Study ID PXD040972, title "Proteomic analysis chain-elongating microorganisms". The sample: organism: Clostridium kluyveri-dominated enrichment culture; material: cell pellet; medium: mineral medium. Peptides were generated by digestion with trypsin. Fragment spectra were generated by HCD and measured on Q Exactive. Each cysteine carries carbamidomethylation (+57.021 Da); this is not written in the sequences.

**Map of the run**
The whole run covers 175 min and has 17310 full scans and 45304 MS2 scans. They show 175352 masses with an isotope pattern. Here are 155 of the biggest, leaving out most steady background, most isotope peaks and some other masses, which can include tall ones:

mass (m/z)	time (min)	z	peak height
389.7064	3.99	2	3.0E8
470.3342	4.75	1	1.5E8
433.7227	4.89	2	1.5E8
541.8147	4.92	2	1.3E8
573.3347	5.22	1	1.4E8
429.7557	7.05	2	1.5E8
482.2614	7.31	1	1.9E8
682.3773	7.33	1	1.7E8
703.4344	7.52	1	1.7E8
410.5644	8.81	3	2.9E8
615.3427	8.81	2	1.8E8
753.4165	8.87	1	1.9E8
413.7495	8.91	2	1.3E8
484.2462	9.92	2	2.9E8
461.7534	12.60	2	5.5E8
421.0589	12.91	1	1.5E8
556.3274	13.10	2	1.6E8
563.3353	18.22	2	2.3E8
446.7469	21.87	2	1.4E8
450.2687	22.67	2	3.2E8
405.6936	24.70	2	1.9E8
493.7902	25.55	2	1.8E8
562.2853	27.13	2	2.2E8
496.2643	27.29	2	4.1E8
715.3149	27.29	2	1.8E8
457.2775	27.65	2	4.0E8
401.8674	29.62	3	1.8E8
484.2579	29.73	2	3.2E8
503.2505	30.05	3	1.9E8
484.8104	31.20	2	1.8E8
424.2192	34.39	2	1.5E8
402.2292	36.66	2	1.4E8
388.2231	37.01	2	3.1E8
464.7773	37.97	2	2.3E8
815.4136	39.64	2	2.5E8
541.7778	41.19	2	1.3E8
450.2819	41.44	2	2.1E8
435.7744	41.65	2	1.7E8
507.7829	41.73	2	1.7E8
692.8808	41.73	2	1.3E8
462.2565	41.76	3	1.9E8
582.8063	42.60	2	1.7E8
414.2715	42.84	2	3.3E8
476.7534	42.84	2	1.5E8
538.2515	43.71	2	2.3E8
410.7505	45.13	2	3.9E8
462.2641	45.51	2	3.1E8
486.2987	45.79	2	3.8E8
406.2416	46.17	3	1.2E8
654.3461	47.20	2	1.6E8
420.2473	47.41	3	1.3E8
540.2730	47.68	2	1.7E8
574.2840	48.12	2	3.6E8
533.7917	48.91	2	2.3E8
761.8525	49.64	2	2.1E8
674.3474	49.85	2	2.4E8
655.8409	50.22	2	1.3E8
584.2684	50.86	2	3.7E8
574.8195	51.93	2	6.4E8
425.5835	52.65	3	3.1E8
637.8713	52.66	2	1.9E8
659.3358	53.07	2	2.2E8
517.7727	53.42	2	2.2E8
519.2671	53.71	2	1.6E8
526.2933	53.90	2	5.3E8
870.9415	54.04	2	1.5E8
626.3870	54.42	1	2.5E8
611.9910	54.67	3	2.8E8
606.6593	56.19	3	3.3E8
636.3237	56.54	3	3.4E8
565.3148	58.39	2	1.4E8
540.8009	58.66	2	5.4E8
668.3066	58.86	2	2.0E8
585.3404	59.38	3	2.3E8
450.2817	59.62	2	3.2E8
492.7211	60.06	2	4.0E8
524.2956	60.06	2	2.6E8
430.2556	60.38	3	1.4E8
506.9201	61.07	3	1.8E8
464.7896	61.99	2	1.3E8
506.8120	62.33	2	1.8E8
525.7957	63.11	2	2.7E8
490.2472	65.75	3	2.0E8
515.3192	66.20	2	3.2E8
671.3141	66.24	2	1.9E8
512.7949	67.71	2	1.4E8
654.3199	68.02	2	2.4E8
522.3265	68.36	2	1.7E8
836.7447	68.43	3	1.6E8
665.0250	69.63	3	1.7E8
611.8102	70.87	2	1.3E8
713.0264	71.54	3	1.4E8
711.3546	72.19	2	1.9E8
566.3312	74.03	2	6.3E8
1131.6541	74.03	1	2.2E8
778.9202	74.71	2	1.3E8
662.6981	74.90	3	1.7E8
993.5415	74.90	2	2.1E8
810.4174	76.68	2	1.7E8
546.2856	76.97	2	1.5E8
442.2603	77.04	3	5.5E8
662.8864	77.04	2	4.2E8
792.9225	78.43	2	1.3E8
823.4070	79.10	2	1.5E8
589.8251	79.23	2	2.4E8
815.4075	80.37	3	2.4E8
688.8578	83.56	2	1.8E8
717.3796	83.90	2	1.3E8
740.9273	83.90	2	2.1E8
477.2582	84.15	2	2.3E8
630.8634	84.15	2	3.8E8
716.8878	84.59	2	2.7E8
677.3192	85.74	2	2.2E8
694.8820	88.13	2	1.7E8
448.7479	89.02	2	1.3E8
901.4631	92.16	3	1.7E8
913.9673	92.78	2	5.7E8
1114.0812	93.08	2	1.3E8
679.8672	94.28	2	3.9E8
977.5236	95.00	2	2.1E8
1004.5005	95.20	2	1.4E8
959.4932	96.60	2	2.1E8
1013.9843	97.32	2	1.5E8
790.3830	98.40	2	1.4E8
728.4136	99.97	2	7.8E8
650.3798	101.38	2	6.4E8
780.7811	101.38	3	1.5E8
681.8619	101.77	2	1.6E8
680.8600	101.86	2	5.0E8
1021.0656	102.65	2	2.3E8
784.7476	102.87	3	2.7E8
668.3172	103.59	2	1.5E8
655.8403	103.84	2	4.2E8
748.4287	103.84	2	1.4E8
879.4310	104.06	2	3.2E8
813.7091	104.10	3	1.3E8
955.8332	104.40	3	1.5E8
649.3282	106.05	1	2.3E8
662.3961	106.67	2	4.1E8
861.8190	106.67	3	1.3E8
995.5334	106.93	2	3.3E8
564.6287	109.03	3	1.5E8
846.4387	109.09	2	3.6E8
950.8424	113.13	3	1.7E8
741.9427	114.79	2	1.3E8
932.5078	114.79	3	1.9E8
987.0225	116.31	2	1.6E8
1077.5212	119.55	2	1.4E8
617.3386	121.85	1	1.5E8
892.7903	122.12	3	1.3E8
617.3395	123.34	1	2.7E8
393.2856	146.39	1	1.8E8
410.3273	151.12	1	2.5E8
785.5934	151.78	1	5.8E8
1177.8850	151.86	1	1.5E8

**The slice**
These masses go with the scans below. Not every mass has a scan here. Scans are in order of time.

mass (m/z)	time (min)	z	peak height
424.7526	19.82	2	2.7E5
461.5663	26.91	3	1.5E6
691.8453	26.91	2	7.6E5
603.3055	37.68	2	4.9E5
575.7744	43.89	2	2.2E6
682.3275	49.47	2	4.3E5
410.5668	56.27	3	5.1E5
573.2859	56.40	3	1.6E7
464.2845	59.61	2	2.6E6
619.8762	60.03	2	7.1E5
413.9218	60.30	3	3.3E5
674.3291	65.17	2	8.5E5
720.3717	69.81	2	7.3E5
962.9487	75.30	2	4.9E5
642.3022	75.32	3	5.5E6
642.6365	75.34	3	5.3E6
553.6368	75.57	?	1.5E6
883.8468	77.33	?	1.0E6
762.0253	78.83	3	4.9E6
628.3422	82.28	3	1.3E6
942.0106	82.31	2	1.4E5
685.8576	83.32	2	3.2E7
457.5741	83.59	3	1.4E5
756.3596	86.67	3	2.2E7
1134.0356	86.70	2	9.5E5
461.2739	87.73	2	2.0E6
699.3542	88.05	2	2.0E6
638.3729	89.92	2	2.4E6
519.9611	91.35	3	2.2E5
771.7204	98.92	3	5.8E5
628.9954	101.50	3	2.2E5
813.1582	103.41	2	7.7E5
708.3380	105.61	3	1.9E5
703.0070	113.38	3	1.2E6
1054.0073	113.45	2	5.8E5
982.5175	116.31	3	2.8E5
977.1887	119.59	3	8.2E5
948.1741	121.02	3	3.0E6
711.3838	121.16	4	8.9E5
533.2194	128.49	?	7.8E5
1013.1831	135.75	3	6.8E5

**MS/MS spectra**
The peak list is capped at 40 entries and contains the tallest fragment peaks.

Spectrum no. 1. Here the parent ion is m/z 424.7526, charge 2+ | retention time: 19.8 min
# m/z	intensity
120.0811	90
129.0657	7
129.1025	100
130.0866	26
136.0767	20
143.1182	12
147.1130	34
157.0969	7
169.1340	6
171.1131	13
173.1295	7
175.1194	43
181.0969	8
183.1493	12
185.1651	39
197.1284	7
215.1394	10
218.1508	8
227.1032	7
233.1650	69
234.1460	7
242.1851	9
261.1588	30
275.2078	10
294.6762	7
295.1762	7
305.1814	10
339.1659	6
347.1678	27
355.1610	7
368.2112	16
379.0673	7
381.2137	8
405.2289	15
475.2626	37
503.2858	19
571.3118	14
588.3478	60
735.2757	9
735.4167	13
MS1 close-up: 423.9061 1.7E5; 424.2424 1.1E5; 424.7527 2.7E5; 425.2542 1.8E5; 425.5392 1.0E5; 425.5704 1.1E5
Peptide call: LFLKGDR
Estimated probability: 85%
Peak labels: 120.08 immonium F | 175.12 y1 | 233.17 a2 | 242.19 int(LK) | 261.16 b2 | 294.68 y5²⁺ | 347.17 y3 | 368.21 y6²⁺ | 475.26 y4 | 588.35 y5 | 735.42 y6

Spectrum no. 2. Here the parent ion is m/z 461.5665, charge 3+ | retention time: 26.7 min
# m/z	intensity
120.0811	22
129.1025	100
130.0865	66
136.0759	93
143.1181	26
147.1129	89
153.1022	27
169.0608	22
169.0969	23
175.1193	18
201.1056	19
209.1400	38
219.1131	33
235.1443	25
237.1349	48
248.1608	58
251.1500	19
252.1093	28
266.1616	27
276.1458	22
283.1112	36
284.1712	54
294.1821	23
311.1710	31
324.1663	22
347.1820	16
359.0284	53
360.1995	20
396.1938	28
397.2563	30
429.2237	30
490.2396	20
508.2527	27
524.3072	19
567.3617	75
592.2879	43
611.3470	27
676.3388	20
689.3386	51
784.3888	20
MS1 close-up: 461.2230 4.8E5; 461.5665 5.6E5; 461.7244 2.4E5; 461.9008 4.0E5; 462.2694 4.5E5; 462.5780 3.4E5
Peptide call: HVSPSVSPMTAGGR
Estimated probability: 99%
Peak labels: 175.12 y1 | 209.14 a2 | 237.13 b2 | 324.17 b3 | 360.20 y4 | 429.22 y9-H2O²⁺ | 490.24 b5-H2O | 508.25 b5 | 592.29 y6 | 676.34 b7-H2O | 689.34 y7

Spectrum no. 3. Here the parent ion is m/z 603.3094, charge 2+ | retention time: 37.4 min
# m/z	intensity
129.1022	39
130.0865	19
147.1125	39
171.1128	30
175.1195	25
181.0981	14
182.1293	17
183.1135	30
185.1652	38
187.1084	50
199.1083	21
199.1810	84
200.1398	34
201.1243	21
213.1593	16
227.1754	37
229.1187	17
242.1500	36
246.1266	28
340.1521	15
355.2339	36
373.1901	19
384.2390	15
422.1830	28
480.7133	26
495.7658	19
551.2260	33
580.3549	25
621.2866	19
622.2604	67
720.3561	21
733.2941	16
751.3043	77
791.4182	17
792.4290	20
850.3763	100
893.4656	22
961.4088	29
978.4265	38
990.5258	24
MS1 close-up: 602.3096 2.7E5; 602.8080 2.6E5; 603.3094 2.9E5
Peptide call: LLQVEAECSR picked at isotope +1
Estimated probability: 90%
Peak labels: 175.12 y1 | 199.18 a2 | 201.12 int(VE-CO) | 227.18 b2 | 229.12 int(VE) | 242.15 int(LQ) | 355.23 b3 | 422.18 y3 | 480.71 y8-H2O²⁺ | 551.23 y4 | 622.26 y5 | 733.29 y6-H2O | 751.30 y6 | 850.38 y7 | 961.41 y8-NH3 | 978.43 y8

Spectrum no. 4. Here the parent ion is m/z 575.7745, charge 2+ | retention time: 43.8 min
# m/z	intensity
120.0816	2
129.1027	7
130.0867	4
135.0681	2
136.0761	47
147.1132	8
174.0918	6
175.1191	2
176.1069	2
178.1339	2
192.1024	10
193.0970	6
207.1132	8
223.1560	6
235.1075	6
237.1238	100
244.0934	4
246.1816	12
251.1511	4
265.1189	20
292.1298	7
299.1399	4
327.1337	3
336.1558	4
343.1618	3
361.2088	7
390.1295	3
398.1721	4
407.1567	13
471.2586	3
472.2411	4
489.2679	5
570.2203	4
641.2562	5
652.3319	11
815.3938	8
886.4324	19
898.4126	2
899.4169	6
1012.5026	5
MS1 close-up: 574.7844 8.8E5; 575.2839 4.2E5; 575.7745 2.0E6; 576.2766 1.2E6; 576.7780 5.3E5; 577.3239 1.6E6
Peptide call: TYAYYQDVK
Estimated probability: 99%
Peak labels: 129.10 y1-H2O | 130.09 y1-NH3 | 136.08 immonium Y | 147.11 y1 | 207.11 int(YA-CO) | 235.11 int(YA) | 237.12 a2 | 244.09 int(QD) | 246.18 y2 | 265.12 b2 | 292.13 int(YQ) | 299.14 int(YY-CO) | 327.13 int(YY) | 336.16 b3 | 343.16 int(QDV) | 361.21 y3 | 398.17 int(YAY) | 407.16 int(YQD) | 471.26 y4-H2O | 472.24 y4-NH3 | 489.27 y4 | 570.22 int(YYQD) | 652.33 y5 | 815.39 y6 | 886.43 y7

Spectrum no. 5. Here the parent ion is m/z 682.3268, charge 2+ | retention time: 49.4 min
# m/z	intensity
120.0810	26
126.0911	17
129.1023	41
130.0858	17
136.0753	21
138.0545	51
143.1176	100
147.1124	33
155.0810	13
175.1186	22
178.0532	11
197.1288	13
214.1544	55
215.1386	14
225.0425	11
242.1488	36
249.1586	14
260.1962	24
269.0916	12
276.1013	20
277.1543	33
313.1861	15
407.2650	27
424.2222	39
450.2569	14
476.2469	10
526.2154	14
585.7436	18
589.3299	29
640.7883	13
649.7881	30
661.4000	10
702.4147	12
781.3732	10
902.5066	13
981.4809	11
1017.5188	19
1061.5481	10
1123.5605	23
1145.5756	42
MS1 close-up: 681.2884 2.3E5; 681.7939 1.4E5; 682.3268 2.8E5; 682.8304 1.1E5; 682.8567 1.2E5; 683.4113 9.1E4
Peptide call: AM[Oxidation]GADEAILVSDR
Estimated probability: 99%
Peak labels: 155.08 b2-CH4SO | 175.12 y1 | 276.10 b3 | 476.25 y4 | 589.33 y5 | 702.41 y6 | 1017.52 y9 | 1145.58 y11

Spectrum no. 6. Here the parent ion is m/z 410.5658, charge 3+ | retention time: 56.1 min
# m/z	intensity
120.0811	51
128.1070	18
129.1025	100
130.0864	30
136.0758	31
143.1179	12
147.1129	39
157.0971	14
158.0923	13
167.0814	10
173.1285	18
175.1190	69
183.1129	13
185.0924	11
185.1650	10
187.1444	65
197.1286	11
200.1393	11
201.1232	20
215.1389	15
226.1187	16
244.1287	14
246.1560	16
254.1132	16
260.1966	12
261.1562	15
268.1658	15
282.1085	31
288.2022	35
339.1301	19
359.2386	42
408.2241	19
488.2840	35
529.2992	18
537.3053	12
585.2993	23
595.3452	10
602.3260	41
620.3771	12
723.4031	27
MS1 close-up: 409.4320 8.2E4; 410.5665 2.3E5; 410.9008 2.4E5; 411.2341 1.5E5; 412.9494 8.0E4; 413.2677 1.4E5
Peptide call: TLKDAVNEALR
Estimated probability: 99%
Peak labels: 158.09 y1-NH3 | 175.12 y1 | 187.14 a2 | 197.13 b2-H2O | 215.14 b2 | 288.20 y2 | 359.24 y3 | 488.28 y4 | 529.30 b5 | 585.30 y5-NH3 | 602.33 y5

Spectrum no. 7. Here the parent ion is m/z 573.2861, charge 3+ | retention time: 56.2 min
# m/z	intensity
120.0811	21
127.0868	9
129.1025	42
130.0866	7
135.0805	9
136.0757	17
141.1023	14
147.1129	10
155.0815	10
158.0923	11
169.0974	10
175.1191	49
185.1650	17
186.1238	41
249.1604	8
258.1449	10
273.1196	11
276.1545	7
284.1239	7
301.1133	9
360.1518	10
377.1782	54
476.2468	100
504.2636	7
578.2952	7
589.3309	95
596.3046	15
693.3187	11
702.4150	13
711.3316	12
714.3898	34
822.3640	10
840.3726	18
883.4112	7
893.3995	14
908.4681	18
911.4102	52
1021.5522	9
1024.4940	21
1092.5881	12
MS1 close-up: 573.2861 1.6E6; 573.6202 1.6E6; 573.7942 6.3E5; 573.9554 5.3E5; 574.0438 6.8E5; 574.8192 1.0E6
Peptide call: no reliable match

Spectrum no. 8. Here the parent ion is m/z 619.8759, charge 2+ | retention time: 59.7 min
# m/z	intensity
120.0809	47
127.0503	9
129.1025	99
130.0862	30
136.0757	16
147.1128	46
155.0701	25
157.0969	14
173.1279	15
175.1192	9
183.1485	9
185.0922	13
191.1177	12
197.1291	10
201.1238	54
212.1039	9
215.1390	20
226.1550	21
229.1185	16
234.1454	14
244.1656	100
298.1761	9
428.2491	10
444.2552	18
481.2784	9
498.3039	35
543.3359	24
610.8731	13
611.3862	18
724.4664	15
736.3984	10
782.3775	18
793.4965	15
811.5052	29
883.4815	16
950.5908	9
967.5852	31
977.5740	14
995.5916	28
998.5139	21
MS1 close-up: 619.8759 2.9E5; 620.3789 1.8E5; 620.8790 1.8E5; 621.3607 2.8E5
Peptide call: RLIDIISPSPK
Estimated probability: 99%
Peak labels: 129.10 y1-H2O | 130.09 y1-NH3 | 147.11 y1 | 226.16 y2-H2O | 244.17 y2 | 298.18 int(ISP) | 428.25 y4 | 481.28 b4-NH3 | 498.30 b4 | 610.87 precursor-H2O²⁺ | 611.39 b5 | 724.47 b6 | 793.50 b7-H2O | 811.51 b7 | 977.57 b9-H2O | 995.59 b9

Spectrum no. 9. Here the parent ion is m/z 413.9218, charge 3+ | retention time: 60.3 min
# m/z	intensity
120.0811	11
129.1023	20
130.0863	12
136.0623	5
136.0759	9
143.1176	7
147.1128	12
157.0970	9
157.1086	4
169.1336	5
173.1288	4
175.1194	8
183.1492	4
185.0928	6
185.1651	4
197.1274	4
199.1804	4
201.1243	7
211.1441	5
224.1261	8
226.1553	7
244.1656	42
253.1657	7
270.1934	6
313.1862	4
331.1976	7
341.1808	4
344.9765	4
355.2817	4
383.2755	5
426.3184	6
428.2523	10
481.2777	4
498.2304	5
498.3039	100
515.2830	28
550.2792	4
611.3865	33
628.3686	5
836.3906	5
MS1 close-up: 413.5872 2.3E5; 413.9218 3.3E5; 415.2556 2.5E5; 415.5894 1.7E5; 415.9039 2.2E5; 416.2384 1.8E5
Peptide call: RLIDIISPSPK picked at isotope +1
Estimated probability: 99%
Peak labels: 129.10 y1-H2O | 130.09 y1-NH3 | 147.11 y1 | 157.10 y3-H2O²⁺ | 173.13 int(IS-CO) | 185.09 int(SP) | 201.12 int(IS) | 226.16 y2-H2O | 244.17 y2 | 253.17 b2-NH3 | 270.19 b2 | 313.19 y3-H2O | 331.20 y3 | 355.28 a3 | 383.28 b3 | 428.25 y4 | 481.28 b4-NH3 | 498.30 b4 | 515.28 y5 | 611.39 b5 | 628.37 y6

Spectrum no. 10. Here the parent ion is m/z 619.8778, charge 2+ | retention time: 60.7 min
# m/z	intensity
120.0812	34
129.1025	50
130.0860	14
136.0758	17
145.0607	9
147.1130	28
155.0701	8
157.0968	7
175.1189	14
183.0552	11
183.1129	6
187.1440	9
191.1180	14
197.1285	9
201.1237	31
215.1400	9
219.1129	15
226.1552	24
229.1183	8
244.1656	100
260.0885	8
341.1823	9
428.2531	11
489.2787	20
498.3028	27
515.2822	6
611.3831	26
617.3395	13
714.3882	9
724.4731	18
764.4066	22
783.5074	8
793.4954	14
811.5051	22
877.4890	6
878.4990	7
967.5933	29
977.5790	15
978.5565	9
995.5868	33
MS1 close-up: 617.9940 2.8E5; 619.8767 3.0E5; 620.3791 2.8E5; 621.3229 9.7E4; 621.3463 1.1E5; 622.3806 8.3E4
The same precursor as scan 8. The peaks in common include scan 8's b4, b5, b6, b7, b9, y1, y2 and y4.
Peptide call: RLIDIISPSPK
Estimated probability: 99%
Peak labels: 129.10 y1-H2O | 130.09 y1-NH3 | 147.11 y1 | 183.11 int(IS-H2O) | 201.12 int(IS) | 226.16 y2-H2O | 229.12 int(ID) | 244.17 y2 | 428.25 y4 | 498.30 b4 | 515.28 y5 | 611.38 b5 | 724.47 b6 | 783.51 a7 | 793.50 b7-H2O | 811.51 b7 | 967.59 a9 | 977.58 b9-H2O | 978.56 b9-NH3 | 995.59 b9

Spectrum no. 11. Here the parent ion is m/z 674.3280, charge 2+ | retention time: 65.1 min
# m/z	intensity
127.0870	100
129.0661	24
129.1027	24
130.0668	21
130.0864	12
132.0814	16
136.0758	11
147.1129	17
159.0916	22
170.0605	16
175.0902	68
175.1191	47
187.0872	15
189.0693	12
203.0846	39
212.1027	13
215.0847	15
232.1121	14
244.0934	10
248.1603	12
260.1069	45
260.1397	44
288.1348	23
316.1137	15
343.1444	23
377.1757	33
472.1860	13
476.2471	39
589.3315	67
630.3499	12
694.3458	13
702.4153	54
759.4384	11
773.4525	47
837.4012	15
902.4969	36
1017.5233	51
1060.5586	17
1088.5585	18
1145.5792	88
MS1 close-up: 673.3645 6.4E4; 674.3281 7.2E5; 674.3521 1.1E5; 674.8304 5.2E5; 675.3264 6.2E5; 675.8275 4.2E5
Compared with scan 5, this peptide measures about 16.00 Da lighter. The peaks in common include that scan's y1, y4, y5, y6, y9 and y11. Moved by the same mass: scan 5's b3 to 260.11.
Peptide call: AMGADEAILVSDR
Estimated probability: 99%
Peak labels: 129.07 int(GA) | 175.09 a2 | 175.12 y1 | 189.07 int(MG) | 203.08 b2 | 232.11 a3 | 244.09 int(GAD) | 260.11 b3 | 316.11 int(ADE) | 377.18 y3 | 476.25 y4 | 589.33 y5 | 702.42 y6 | 773.45 y7 | 902.50 y8 | 1017.52 y9 | 1088.56 y10 | 1145.58 y11

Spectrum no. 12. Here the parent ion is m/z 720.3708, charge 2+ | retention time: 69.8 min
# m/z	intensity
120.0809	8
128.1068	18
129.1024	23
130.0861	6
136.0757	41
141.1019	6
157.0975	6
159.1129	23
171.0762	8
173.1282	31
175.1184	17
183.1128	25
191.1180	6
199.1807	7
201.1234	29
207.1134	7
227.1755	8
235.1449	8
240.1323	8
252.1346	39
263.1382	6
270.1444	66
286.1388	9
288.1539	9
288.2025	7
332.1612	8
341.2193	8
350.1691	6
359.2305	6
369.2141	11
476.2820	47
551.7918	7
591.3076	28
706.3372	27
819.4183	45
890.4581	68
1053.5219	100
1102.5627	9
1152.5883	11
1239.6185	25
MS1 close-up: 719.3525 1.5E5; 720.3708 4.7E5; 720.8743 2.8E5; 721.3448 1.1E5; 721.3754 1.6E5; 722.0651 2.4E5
Peptide call: VTSVYALDDSTIR
Estimated probability: 99%
Peak labels: 136.08 immonium Y | 173.13 a2 | 175.12 y1 | 183.11 b2-H2O | 201.12 b2 | 235.14 int(VY-CO) | 263.14 int(VY) | 270.14 b3-H2O | 288.15 b3 | 288.20 y2 | 332.16 int(SVY-H2O) | 350.17 int(SVY) | 369.21 b4-H2O | 476.28 y4 | 591.31 y5 | 706.34 y6 | 819.42 y7 | 890.46 y8 | 1053.52 y9 | 1152.59 y10 | 1239.62 y11

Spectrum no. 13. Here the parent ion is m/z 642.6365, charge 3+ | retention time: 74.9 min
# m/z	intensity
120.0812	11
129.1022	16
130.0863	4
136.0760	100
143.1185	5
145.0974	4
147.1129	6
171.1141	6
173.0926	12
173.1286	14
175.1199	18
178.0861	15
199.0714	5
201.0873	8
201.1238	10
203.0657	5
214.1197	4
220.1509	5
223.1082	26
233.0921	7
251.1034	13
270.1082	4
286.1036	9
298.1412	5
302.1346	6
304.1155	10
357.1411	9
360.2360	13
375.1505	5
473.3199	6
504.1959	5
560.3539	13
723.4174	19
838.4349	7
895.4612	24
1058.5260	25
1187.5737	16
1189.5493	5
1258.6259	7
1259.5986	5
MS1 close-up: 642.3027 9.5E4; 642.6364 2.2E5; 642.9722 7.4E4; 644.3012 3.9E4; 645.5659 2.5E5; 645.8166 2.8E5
Peptide call: YSISDTAEYGDYSIGKR picked at isotope +1
Estimated probability: 99%
Peak labels: 136.08 immonium Y | 143.12 int(IG-CO) | 145.10 int(TA-CO) | 171.11 int(IG) | 173.09 int(TA) | 173.13 int(SI-CO) | 175.12 y1 | 201.09 int(AE) | 201.12 int(SI) | 203.07 int(SD) | 223.11 a2 | 233.09 b2-H2O | 251.10 b2 | 286.10 int(SDT-H2O) | 302.13 int(TAE) | 304.12 int(SDT) | 360.24 y3 | 375.15 int(SDTA) | 473.32 y4 | 560.35 y5 | 723.42 y6 | 838.43 y7 | 895.46 y8 | 1058.53 y9 | 1187.57 y10

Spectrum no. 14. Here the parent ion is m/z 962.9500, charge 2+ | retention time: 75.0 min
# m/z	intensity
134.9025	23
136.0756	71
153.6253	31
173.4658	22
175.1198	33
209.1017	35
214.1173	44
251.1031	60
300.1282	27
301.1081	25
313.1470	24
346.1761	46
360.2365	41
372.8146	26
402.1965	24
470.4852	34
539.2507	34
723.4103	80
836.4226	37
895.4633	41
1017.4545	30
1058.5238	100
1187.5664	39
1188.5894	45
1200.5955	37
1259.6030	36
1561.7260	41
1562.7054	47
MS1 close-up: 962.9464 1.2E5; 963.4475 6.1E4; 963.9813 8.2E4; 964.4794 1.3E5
Peptide call: YSISDTAEYGDYSIGKR
Estimated probability: 99%
Peak labels: 136.08 immonium Y | 175.12 y1 | 251.10 b2 | 346.18 b3-H2O | 360.24 y3 | 723.41 y6 | 895.46 y8 | 1058.52 y9 | 1187.57 y10 | 1561.73 y14

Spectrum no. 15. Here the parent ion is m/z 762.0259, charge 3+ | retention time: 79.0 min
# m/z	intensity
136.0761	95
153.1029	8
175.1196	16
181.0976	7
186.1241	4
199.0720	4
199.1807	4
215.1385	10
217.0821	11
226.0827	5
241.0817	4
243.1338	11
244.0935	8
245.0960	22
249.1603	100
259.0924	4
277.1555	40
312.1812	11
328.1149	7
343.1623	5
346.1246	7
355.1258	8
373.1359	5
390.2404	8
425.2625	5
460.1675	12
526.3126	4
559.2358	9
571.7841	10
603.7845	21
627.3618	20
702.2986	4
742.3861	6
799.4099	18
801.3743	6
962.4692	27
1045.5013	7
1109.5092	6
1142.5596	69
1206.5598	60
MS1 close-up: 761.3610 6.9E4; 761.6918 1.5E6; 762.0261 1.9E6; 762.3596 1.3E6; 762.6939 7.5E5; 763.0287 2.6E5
Peptide call: YILESEENVPM[Oxidation]YGDTTIHR picked at isotope +1
Estimated probability: 98%
Peak labels: 136.08 immonium Y | 175.12 y1 | 199.07 int(ES-H2O) | 215.14 int(TI) | 217.08 int(ES) | 226.08 int(EN-H2O) | 241.08 int(EE-H2O) | 243.13 int(LE) | 244.09 int(EN) | 245.10 int(PM[Oxidation]) | 249.16 a2 | 259.09 int(EE) | 277.16 b2 | 312.18 y2 | 328.11 int(ESE-H2O) | 343.16 int(ENV) | 346.12 int(ESE) | 355.13 int(EEN-H2O) | 373.14 int(EEN) | 390.24 b3 | 425.26 y3 | 460.17 int(SEEN) | 526.31 y4 | 571.78 y10-CH4SO²⁺ | 603.78 y10²⁺ | 627.36 y5 | 742.39 y6 | 799.41 y7 | 962.47 y8 | 1109.51 y9 | 1142.56 y10-CH4SO | 1206.56 y10

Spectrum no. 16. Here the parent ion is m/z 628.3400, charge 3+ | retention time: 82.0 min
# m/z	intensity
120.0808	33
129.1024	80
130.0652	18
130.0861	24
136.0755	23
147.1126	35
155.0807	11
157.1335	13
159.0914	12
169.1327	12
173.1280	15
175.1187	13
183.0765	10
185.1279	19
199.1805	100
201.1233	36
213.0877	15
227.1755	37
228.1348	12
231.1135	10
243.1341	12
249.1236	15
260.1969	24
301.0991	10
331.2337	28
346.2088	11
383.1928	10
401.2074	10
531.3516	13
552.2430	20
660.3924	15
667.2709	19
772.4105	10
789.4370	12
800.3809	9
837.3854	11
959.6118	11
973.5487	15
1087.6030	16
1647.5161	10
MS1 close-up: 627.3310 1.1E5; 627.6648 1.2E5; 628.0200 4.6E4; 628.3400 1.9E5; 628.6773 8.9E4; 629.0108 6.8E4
Peptide call: IINPDDKNALEESIALK
Estimated probability: 99%
Peak labels: 129.10 y1-H2O | 130.09 y1-NH3 | 147.11 y1 | 157.13 int(AL-CO) | 173.13 int(SI-CO) | 185.13 int(AL) | 199.18 a2 | 201.12 int(SI) | 213.09 int(PD) | 227.18 b2 | 228.13 int(IN) | 243.13 int(LE) | 260.20 y2 | 331.23 y3 | 531.35 y5 | 660.39 y6 | 772.41 y7-NH3 | 789.44 y7 | 973.55 y9 | 1087.60 y10

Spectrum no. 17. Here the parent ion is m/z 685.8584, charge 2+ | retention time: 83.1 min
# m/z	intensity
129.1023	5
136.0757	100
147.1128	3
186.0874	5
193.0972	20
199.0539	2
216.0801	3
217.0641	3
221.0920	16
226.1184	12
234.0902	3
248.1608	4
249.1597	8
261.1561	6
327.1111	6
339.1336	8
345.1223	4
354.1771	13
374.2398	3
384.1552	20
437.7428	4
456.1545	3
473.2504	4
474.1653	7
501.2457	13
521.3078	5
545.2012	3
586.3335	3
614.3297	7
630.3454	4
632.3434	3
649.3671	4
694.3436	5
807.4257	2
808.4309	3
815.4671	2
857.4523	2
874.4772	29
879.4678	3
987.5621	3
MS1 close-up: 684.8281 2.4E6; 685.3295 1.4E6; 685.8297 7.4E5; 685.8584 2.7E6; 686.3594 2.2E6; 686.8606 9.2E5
Peptide call: GYYIPQQFINK
Estimated probability: 99%
Peak labels: 129.10 y1-H2O | 136.08 immonium Y | 147.11 y1 | 193.10 a2 | 221.09 b2 | 226.12 int(PQ) | 261.16 y2 | 354.18 int(PQQ) | 374.24 y3 | 384.16 b3 | 437.74 y7²⁺ | 501.25 int(PQQF) | 521.31 y4 | 614.33 int(PQQFI) | 632.34 y5-NH3 | 649.37 y5 | 857.45 y7-NH3 | 874.48 y7 | 987.56 y8

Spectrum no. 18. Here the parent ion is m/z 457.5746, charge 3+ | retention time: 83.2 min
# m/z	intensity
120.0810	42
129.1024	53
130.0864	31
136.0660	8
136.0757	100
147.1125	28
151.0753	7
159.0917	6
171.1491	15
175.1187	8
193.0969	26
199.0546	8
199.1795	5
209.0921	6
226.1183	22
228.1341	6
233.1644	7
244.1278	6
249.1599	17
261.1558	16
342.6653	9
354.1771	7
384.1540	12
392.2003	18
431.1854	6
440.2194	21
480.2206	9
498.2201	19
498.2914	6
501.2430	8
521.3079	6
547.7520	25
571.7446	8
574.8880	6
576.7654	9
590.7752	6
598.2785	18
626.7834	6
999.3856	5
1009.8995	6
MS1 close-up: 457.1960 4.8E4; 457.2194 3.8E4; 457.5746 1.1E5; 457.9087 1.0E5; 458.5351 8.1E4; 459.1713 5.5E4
The same neutral mass as scan 17, in a different charge state and at about the same time. The peaks in common include scan 17's b3, y1, y2 and y4.
Peptide call: GYYIPQQFINK
Estimated probability: 90%
Peak labels: 120.08 immonium F | 129.10 y1-H2O | 130.09 y1-NH3 | 136.08 immonium Y | 147.11 y1 | 193.10 a2 | 226.12 int(PQ) | 228.13 int(IN) | 244.13 y2-NH3 | 261.16 y2 | 354.18 int(PQQ) | 384.15 b3 | 440.22 int(YYI) | 501.24 int(PQQF) | 521.31 y4

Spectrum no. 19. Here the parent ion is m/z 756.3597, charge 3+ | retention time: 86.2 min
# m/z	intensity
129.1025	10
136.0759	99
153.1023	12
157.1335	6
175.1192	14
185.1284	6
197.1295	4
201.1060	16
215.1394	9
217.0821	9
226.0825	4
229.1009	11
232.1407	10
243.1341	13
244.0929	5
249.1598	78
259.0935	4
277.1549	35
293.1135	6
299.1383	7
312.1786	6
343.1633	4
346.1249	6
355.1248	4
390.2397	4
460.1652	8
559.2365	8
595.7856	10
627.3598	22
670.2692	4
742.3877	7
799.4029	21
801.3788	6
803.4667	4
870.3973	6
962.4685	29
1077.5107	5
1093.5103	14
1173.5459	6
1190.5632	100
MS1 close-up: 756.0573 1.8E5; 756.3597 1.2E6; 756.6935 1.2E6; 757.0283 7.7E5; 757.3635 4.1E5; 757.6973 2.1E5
Peptide call: YILESEENVPMYGDTTIHR
Estimated probability: 99%
Peak labels: 136.08 immonium Y | 175.12 y1 | 197.13 int(VP) | 201.11 int(PM-CO) | 215.14 int(TI) | 217.08 int(ES) | 226.08 int(EN-H2O) | 229.10 int(PM) | 243.13 int(LE) | 244.09 int(EN) | 249.16 a2 | 259.09 int(EE) | 277.15 b2 | 312.18 y2 | 343.16 int(ENV) | 346.12 int(ESE) | 390.24 b3 | 460.17 int(SEEN) | 595.79 y10²⁺ | 627.36 y5 | 742.39 y6 | 799.40 y7 | 962.47 y8 | 1077.51 b9 | 1093.51 y9 | 1173.55 y10-NH3 | 1190.56 y10

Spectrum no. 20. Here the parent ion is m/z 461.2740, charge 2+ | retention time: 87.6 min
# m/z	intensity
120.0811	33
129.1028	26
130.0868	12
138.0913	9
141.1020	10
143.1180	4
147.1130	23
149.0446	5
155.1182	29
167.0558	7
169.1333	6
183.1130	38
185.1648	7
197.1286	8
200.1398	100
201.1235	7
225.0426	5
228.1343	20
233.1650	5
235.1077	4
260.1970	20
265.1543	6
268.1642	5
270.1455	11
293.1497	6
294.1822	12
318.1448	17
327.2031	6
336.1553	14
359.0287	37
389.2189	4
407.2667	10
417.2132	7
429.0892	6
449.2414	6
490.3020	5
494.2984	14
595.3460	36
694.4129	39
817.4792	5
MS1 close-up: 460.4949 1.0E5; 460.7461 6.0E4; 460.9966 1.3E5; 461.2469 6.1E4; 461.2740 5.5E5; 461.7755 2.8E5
Peptide call: NLVTSFLK
Estimated probability: 99%
Peak labels: 120.08 immonium F | 129.10 y1-H2O | 130.09 y1-NH3 | 147.11 y1 | 183.11 int(VT-H2O) | 200.14 a2 | 201.12 int(VT) | 228.13 b2 | 235.11 int(SF) | 260.20 y2 | 318.14 int(TSF-H2O) | 327.20 b3 | 336.16 int(TSF) | 407.27 y3 | 449.24 int(TSFL) | 494.30 y4 | 595.35 y5 | 694.41 y6

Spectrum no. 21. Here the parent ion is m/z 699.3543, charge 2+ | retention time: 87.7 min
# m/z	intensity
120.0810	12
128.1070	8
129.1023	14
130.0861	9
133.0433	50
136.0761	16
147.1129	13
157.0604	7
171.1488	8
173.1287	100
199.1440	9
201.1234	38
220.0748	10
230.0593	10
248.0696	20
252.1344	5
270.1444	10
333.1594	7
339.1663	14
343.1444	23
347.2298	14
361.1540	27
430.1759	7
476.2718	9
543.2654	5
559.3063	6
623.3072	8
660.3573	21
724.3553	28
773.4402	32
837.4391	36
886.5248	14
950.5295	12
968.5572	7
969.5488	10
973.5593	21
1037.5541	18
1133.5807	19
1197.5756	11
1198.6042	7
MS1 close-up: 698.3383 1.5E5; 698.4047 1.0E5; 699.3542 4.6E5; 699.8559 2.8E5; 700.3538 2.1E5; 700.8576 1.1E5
Peptide call: SICSIITM[Oxidation]ESLK
Estimated probability: 99%
Peak labels: 129.10 y1-H2O | 130.09 y1-NH3 | 133.04 immonium C(cam) | 147.11 y1 | 173.13 a2 | 201.12 b2 | 220.07 int(CS-CO) | 230.06 int(CS-H2O) | 248.07 int(CS) | 333.16 a3 | 343.14 b3-H2O | 347.23 y3 | 361.15 b3 | 430.18 b4-H2O | 476.27 y4 | 543.27 b5-H2O | 559.31 y5-CH4SO | 623.31 y5 | 660.36 y6-CH4SO | 724.36 y6 | 773.44 y7-CH4SO | 837.44 y7 | 886.52 y8-CH4SO | 950.53 y8 | 973.56 y9-CH4SO | 1037.55 y9 | 1133.58 y10-CH4SO | 1197.58 y10

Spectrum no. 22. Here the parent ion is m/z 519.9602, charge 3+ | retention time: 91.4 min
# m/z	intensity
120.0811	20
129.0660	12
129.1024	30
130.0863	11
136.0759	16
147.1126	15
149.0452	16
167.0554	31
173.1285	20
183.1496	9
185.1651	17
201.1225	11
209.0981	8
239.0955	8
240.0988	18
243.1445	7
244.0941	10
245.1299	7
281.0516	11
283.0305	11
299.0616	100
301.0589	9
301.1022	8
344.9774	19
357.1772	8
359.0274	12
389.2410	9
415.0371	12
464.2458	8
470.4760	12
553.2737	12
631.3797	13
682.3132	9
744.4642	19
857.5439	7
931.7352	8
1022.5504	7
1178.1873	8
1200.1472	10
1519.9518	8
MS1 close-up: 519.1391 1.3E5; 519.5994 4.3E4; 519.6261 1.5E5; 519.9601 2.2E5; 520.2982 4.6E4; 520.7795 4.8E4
Peptide call: QQSLNELLNKLEK picked at isotope +1
Estimated probability: 90%
Peak labels: 129.10 y1-H2O | 130.09 y1-NH3 | 147.11 y1 | 240.10 b2-NH3 | 389.24 y3 | 553.27 b5-H2O | 631.38 y5 | 682.31 b6-H2O | 744.46 y6 | 857.54 y7

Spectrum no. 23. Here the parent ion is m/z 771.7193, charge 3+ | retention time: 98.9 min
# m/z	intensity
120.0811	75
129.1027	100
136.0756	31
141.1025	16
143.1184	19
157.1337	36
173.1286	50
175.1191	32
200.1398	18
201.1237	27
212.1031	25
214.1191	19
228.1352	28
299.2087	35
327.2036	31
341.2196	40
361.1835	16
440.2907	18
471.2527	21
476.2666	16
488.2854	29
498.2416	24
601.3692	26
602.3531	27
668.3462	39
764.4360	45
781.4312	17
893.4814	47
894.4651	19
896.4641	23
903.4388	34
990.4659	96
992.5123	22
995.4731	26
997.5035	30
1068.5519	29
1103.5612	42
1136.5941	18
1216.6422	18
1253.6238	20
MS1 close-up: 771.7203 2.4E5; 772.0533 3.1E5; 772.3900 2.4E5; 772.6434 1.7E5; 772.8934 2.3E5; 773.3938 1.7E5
Peptide call: SIKPTVCFDEGSVEYLNNLK
Estimated probability: 90%
Peak labels: 120.08 immonium F | 129.10 y1-H2O | 136.08 immonium Y | 173.13 a2 | 201.12 b2 | 327.20 int(KPT) | 440.29 int(IKPT) | 471.25 y4-NH3 | 488.29 y4 | 601.37 y5 | 764.44 y6 | 893.48 y7 | 1136.59 y10

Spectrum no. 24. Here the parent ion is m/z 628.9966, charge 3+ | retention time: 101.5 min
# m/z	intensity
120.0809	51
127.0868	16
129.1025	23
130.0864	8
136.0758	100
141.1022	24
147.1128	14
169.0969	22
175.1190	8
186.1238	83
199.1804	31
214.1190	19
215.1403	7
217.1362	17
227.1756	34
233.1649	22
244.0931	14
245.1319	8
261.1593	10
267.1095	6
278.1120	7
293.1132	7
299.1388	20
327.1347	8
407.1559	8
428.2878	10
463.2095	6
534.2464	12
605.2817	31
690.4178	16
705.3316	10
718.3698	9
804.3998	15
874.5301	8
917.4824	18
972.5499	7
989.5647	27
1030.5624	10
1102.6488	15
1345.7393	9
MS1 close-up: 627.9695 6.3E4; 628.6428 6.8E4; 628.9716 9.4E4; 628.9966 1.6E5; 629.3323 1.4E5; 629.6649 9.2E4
Peptide call: NVYYNEIDALTNSIKK
Estimated probability: 90%
Peak labels: 129.10 y1-H2O | 130.09 y1-NH3 | 136.08 immonium Y | 147.11 y1 | 186.12 a2 | 214.12 b2 | 407.16 int(YNE) | 690.42 y6 | 874.53 y8 | 989.56 y9 | 1102.65 y10 | 1345.74 y12

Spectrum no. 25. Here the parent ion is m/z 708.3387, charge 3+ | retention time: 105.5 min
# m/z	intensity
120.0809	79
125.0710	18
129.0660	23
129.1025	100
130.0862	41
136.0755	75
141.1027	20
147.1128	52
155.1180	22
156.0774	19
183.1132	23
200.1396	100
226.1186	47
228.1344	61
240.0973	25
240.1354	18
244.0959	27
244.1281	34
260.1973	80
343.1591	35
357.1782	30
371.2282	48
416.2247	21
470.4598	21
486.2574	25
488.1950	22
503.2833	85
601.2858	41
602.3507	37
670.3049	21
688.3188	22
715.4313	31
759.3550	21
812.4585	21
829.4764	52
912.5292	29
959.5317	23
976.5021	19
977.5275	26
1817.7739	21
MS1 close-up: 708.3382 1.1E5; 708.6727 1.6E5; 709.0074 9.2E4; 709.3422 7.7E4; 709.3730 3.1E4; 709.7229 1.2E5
Peptide call: DKEDISAEQMM[Oxidation]NLVNELK
Estimated probability: 80%
Alternative assignments: DKEDISAEQM[Oxidation]MNLVNELK, probability 20%
The fragments leave the site open.
Peak labels, taking the likeliest candidate: 129.10 y1-H2O | 130.09 y1-NH3 | 147.11 y1 | 200.14 int(NL-CO) | 226.12 b2-H2O | 228.13 int(NL) | 244.13 b2 | 260.20 y2 | 343.16 int(VNE) | 357.18 int(NEL) | 371.23 y3-H2O | 486.26 y4-NH3 | 488.20 b4 | 503.28 y4 | 601.29 b5 | 602.35 y5 | 670.30 b6-H2O | 688.32 b6 | 715.43 y6 | 759.36 b7 | 812.46 y7-NH3 | 829.48 y7 | 976.50 y8

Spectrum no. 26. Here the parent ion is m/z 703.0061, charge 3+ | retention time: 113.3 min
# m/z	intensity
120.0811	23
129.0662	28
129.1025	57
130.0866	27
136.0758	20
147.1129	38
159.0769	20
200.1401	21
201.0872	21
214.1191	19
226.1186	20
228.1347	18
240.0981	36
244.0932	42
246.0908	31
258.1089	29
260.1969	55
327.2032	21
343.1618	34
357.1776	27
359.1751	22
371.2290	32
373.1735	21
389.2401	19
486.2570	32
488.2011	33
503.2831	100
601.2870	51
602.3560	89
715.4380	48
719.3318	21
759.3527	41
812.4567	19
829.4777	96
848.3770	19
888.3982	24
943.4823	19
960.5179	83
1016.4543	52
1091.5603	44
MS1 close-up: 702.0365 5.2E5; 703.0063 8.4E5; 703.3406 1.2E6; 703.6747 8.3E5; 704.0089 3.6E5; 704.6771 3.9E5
Peptide call: DKEDISAEQMMNLVNELK
Estimated probability: 99%
Peak labels: 129.10 y1-H2O | 130.09 y1-NH3 | 147.11 y1 | 159.08 int(SA) | 200.14 int(NL-CO) | 201.09 int(AE) | 214.12 int(VN) | 226.12 b2-H2O | 228.13 int(NL) | 240.10 int(EQ-H2O) | 244.09 int(NE) | 246.09 int(MN) | 258.11 int(EQ) | 260.20 y2 | 327.20 int(NLV) | 343.16 int(VNE) | 357.18 int(NEL) | 359.18 int(MNL) | 371.23 y3-H2O | 373.17 b3 | 389.24 y3 | 486.26 y4-NH3 | 488.20 b4 | 503.28 y4 | 601.29 b5 | 602.36 y5 | 715.44 y6 | 759.35 b7 | 812.46 y7-NH3 | 829.48 y7 | 888.40 b8 | 960.52 y8 | 1016.45 b9 | 1091.56 y9

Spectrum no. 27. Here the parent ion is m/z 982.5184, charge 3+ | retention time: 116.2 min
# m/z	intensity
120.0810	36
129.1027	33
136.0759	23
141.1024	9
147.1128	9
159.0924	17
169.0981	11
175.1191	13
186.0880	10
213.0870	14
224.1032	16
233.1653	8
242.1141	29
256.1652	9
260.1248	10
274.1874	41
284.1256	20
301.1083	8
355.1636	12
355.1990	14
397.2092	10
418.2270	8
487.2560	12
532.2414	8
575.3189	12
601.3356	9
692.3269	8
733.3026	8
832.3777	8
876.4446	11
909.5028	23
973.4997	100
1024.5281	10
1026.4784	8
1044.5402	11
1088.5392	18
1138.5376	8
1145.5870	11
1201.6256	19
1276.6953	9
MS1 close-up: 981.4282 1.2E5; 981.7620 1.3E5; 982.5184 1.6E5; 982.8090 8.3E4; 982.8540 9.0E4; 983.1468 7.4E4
Peptide call: IKYPLADFNLTPDAAIIDPALAETM[Oxidation]PK picked at isotope +1
Estimated probability: 90%
Peak labels: 120.08 immonium F | 129.10 y1-H2O | 136.08 immonium Y | 147.11 y1 | 256.17 int(AAI) | 284.13 int(PDA) | 355.16 int(PDAA) | 397.21 int(PLAD) | 487.26 y9²⁺ | 692.33 y6 | 876.44 y8 | 909.50 y9-CH4SO | 973.50 y9 | 1024.53 y10-CH4SO | 1044.54 b9-H2O | 1088.54 y10 | 1201.63 y11 | 1276.70 b11

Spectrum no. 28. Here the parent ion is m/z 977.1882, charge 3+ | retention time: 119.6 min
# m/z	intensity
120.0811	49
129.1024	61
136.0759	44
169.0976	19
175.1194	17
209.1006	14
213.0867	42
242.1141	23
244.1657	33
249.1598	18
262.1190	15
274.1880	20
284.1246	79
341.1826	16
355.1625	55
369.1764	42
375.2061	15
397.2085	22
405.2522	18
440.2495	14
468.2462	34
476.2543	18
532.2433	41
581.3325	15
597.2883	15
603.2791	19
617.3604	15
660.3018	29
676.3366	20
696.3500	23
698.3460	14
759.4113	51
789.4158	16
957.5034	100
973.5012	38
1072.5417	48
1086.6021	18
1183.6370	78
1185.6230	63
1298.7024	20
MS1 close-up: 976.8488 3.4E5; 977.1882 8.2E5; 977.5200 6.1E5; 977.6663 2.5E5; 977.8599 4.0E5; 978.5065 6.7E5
Peptide call: IKYPLADFNLTPDAAIIDPALAETMPK picked at isotope +1
Estimated probability: 90%
Peak labels: 120.08 immonium F | 129.10 y1-H2O | 136.08 immonium Y | 244.17 y2 | 284.12 int(PDA) | 355.16 int(PDAA) | 375.21 y3 | 397.21 int(PLAD) | 405.25 b3 | 468.25 int(PDAAI) | 476.25 y4 | 581.33 int(PDAAII) | 676.34 y6 | 789.42 y7 | 957.50 y9 | 1072.54 y10 | 1185.62 y11 | 1298.70 y12

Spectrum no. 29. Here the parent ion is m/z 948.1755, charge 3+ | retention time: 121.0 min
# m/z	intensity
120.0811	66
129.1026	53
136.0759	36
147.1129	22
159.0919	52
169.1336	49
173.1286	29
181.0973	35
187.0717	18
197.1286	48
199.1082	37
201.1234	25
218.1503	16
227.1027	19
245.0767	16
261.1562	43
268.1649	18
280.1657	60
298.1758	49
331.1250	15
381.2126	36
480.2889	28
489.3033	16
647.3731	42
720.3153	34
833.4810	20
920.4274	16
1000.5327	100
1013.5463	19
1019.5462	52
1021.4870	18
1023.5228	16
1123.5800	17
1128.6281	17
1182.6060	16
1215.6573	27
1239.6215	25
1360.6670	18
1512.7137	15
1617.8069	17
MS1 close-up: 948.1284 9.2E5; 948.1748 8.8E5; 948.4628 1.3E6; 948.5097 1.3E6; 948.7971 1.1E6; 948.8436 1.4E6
Peptide call: VPTVTVSITDLVCELSKPATVEEINK
Estimated probability: 90%
Peak labels: 129.10 y1-H2O | 147.11 y1 | 169.13 a2 | 173.13 int(TV-CO) | 181.10 int(PT-H2O) | 197.13 b2 | 199.11 int(PT) | 201.12 int(TV) | 261.16 y2 | 280.17 b3-H2O | 298.18 b3 | 480.29 b5-H2O | 1000.53 y9 | 1013.55 b10 | 1023.52 y18²⁺ | 1123.58 y20²⁺ | 1128.63 y10 | 1215.66 y11 | 1617.81 y14

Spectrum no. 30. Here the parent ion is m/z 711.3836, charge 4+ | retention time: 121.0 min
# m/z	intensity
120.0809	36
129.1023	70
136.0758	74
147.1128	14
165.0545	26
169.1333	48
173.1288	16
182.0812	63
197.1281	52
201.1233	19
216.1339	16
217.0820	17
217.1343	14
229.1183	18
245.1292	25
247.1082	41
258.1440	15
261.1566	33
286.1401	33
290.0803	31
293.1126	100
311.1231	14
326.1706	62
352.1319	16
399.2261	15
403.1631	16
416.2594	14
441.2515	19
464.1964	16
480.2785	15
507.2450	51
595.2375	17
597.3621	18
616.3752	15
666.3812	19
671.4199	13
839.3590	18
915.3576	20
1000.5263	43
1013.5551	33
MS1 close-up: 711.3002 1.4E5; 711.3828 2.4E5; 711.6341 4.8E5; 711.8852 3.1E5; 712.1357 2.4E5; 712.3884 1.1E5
Same neutral mass as scan 29, at another charge and at about the same time. Shared peaks include that scan's b2, b10, y1, y2 and y9.
Peptide call: VPTVTVSITDLVCELSKPATVEEINK
Estimated probability: 60%
Peak labels: 129.10 y1-H2O | 147.11 y1 | 169.13 a2 | 197.13 b2 | 261.16 y2 | 399.23 int(PTVT) | 403.16 int(CEL) | 480.28 b5-H2O | 597.36 b6 | 666.38 b7-H2O | 1000.53 y9 | 1013.56 b10

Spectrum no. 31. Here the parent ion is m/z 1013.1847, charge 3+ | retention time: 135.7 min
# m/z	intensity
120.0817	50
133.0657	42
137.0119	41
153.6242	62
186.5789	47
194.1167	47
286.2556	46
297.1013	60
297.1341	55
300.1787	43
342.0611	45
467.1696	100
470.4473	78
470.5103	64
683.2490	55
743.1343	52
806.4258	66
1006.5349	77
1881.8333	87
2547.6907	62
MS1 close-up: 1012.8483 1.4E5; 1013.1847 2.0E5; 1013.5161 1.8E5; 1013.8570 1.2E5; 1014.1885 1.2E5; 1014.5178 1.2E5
Peptide call: not identified

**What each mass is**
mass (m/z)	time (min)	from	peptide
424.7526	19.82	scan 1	LFLKGDR
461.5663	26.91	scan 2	HVSPSVSPMTAGGR
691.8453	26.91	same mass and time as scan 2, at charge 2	HVSPSVSPMTAGGR
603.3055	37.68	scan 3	LLQVEAECSR picked at isotope +1
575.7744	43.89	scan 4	TYAYYQDVK
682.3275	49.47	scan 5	AM[Oxidation]GADEAILVSDR
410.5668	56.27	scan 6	TLKDAVNEALR
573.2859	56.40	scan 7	unknown
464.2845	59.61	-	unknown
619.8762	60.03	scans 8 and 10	RLIDIISPSPK
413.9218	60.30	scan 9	RLIDIISPSPK picked at isotope +1
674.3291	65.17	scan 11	AMGADEAILVSDR
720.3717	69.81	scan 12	VTSVYALDDSTIR
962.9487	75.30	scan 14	YSISDTAEYGDYSIGKR
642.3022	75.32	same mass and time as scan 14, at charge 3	YSISDTAEYGDYSIGKR
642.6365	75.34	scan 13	YSISDTAEYGDYSIGKR picked at isotope +1
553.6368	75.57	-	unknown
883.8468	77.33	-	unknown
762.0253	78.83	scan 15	YILESEENVPM[Oxidation]YGDTTIHR picked at isotope +1
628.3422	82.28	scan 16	IINPDDKNALEESIALK
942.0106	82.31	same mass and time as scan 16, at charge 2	IINPDDKNALEESIALK
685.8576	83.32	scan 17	GYYIPQQFINK
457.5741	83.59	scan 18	GYYIPQQFINK
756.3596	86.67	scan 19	YILESEENVPMYGDTTIHR
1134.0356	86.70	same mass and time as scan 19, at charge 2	YILESEENVPMYGDTTIHR
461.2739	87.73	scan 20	NLVTSFLK
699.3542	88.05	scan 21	SICSIITM[Oxidation]ESLK
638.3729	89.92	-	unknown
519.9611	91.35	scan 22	QQSLNELLNKLEK picked at isotope +1
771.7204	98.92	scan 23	SIKPTVCFDEGSVEYLNNLK
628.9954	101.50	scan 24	NVYYNEIDALTNSIKK
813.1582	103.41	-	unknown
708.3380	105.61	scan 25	DKEDISAEQMM[Oxidation]NLVNELK (site uncertain)
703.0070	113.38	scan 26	DKEDISAEQMMNLVNELK
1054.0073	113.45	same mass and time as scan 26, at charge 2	DKEDISAEQMMNLVNELK
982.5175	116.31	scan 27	IKYPLADFNLTPDAAIIDPALAETM[Oxidation]PK picked at isotope +1
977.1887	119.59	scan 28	IKYPLADFNLTPDAAIIDPALAETMPK picked at isotope +1
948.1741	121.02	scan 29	VPTVTVSITDLVCELSKPATVEEINK
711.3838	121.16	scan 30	VPTVTVSITDLVCELSKPATVEEINK (uncertain)
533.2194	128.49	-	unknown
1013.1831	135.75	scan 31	unknown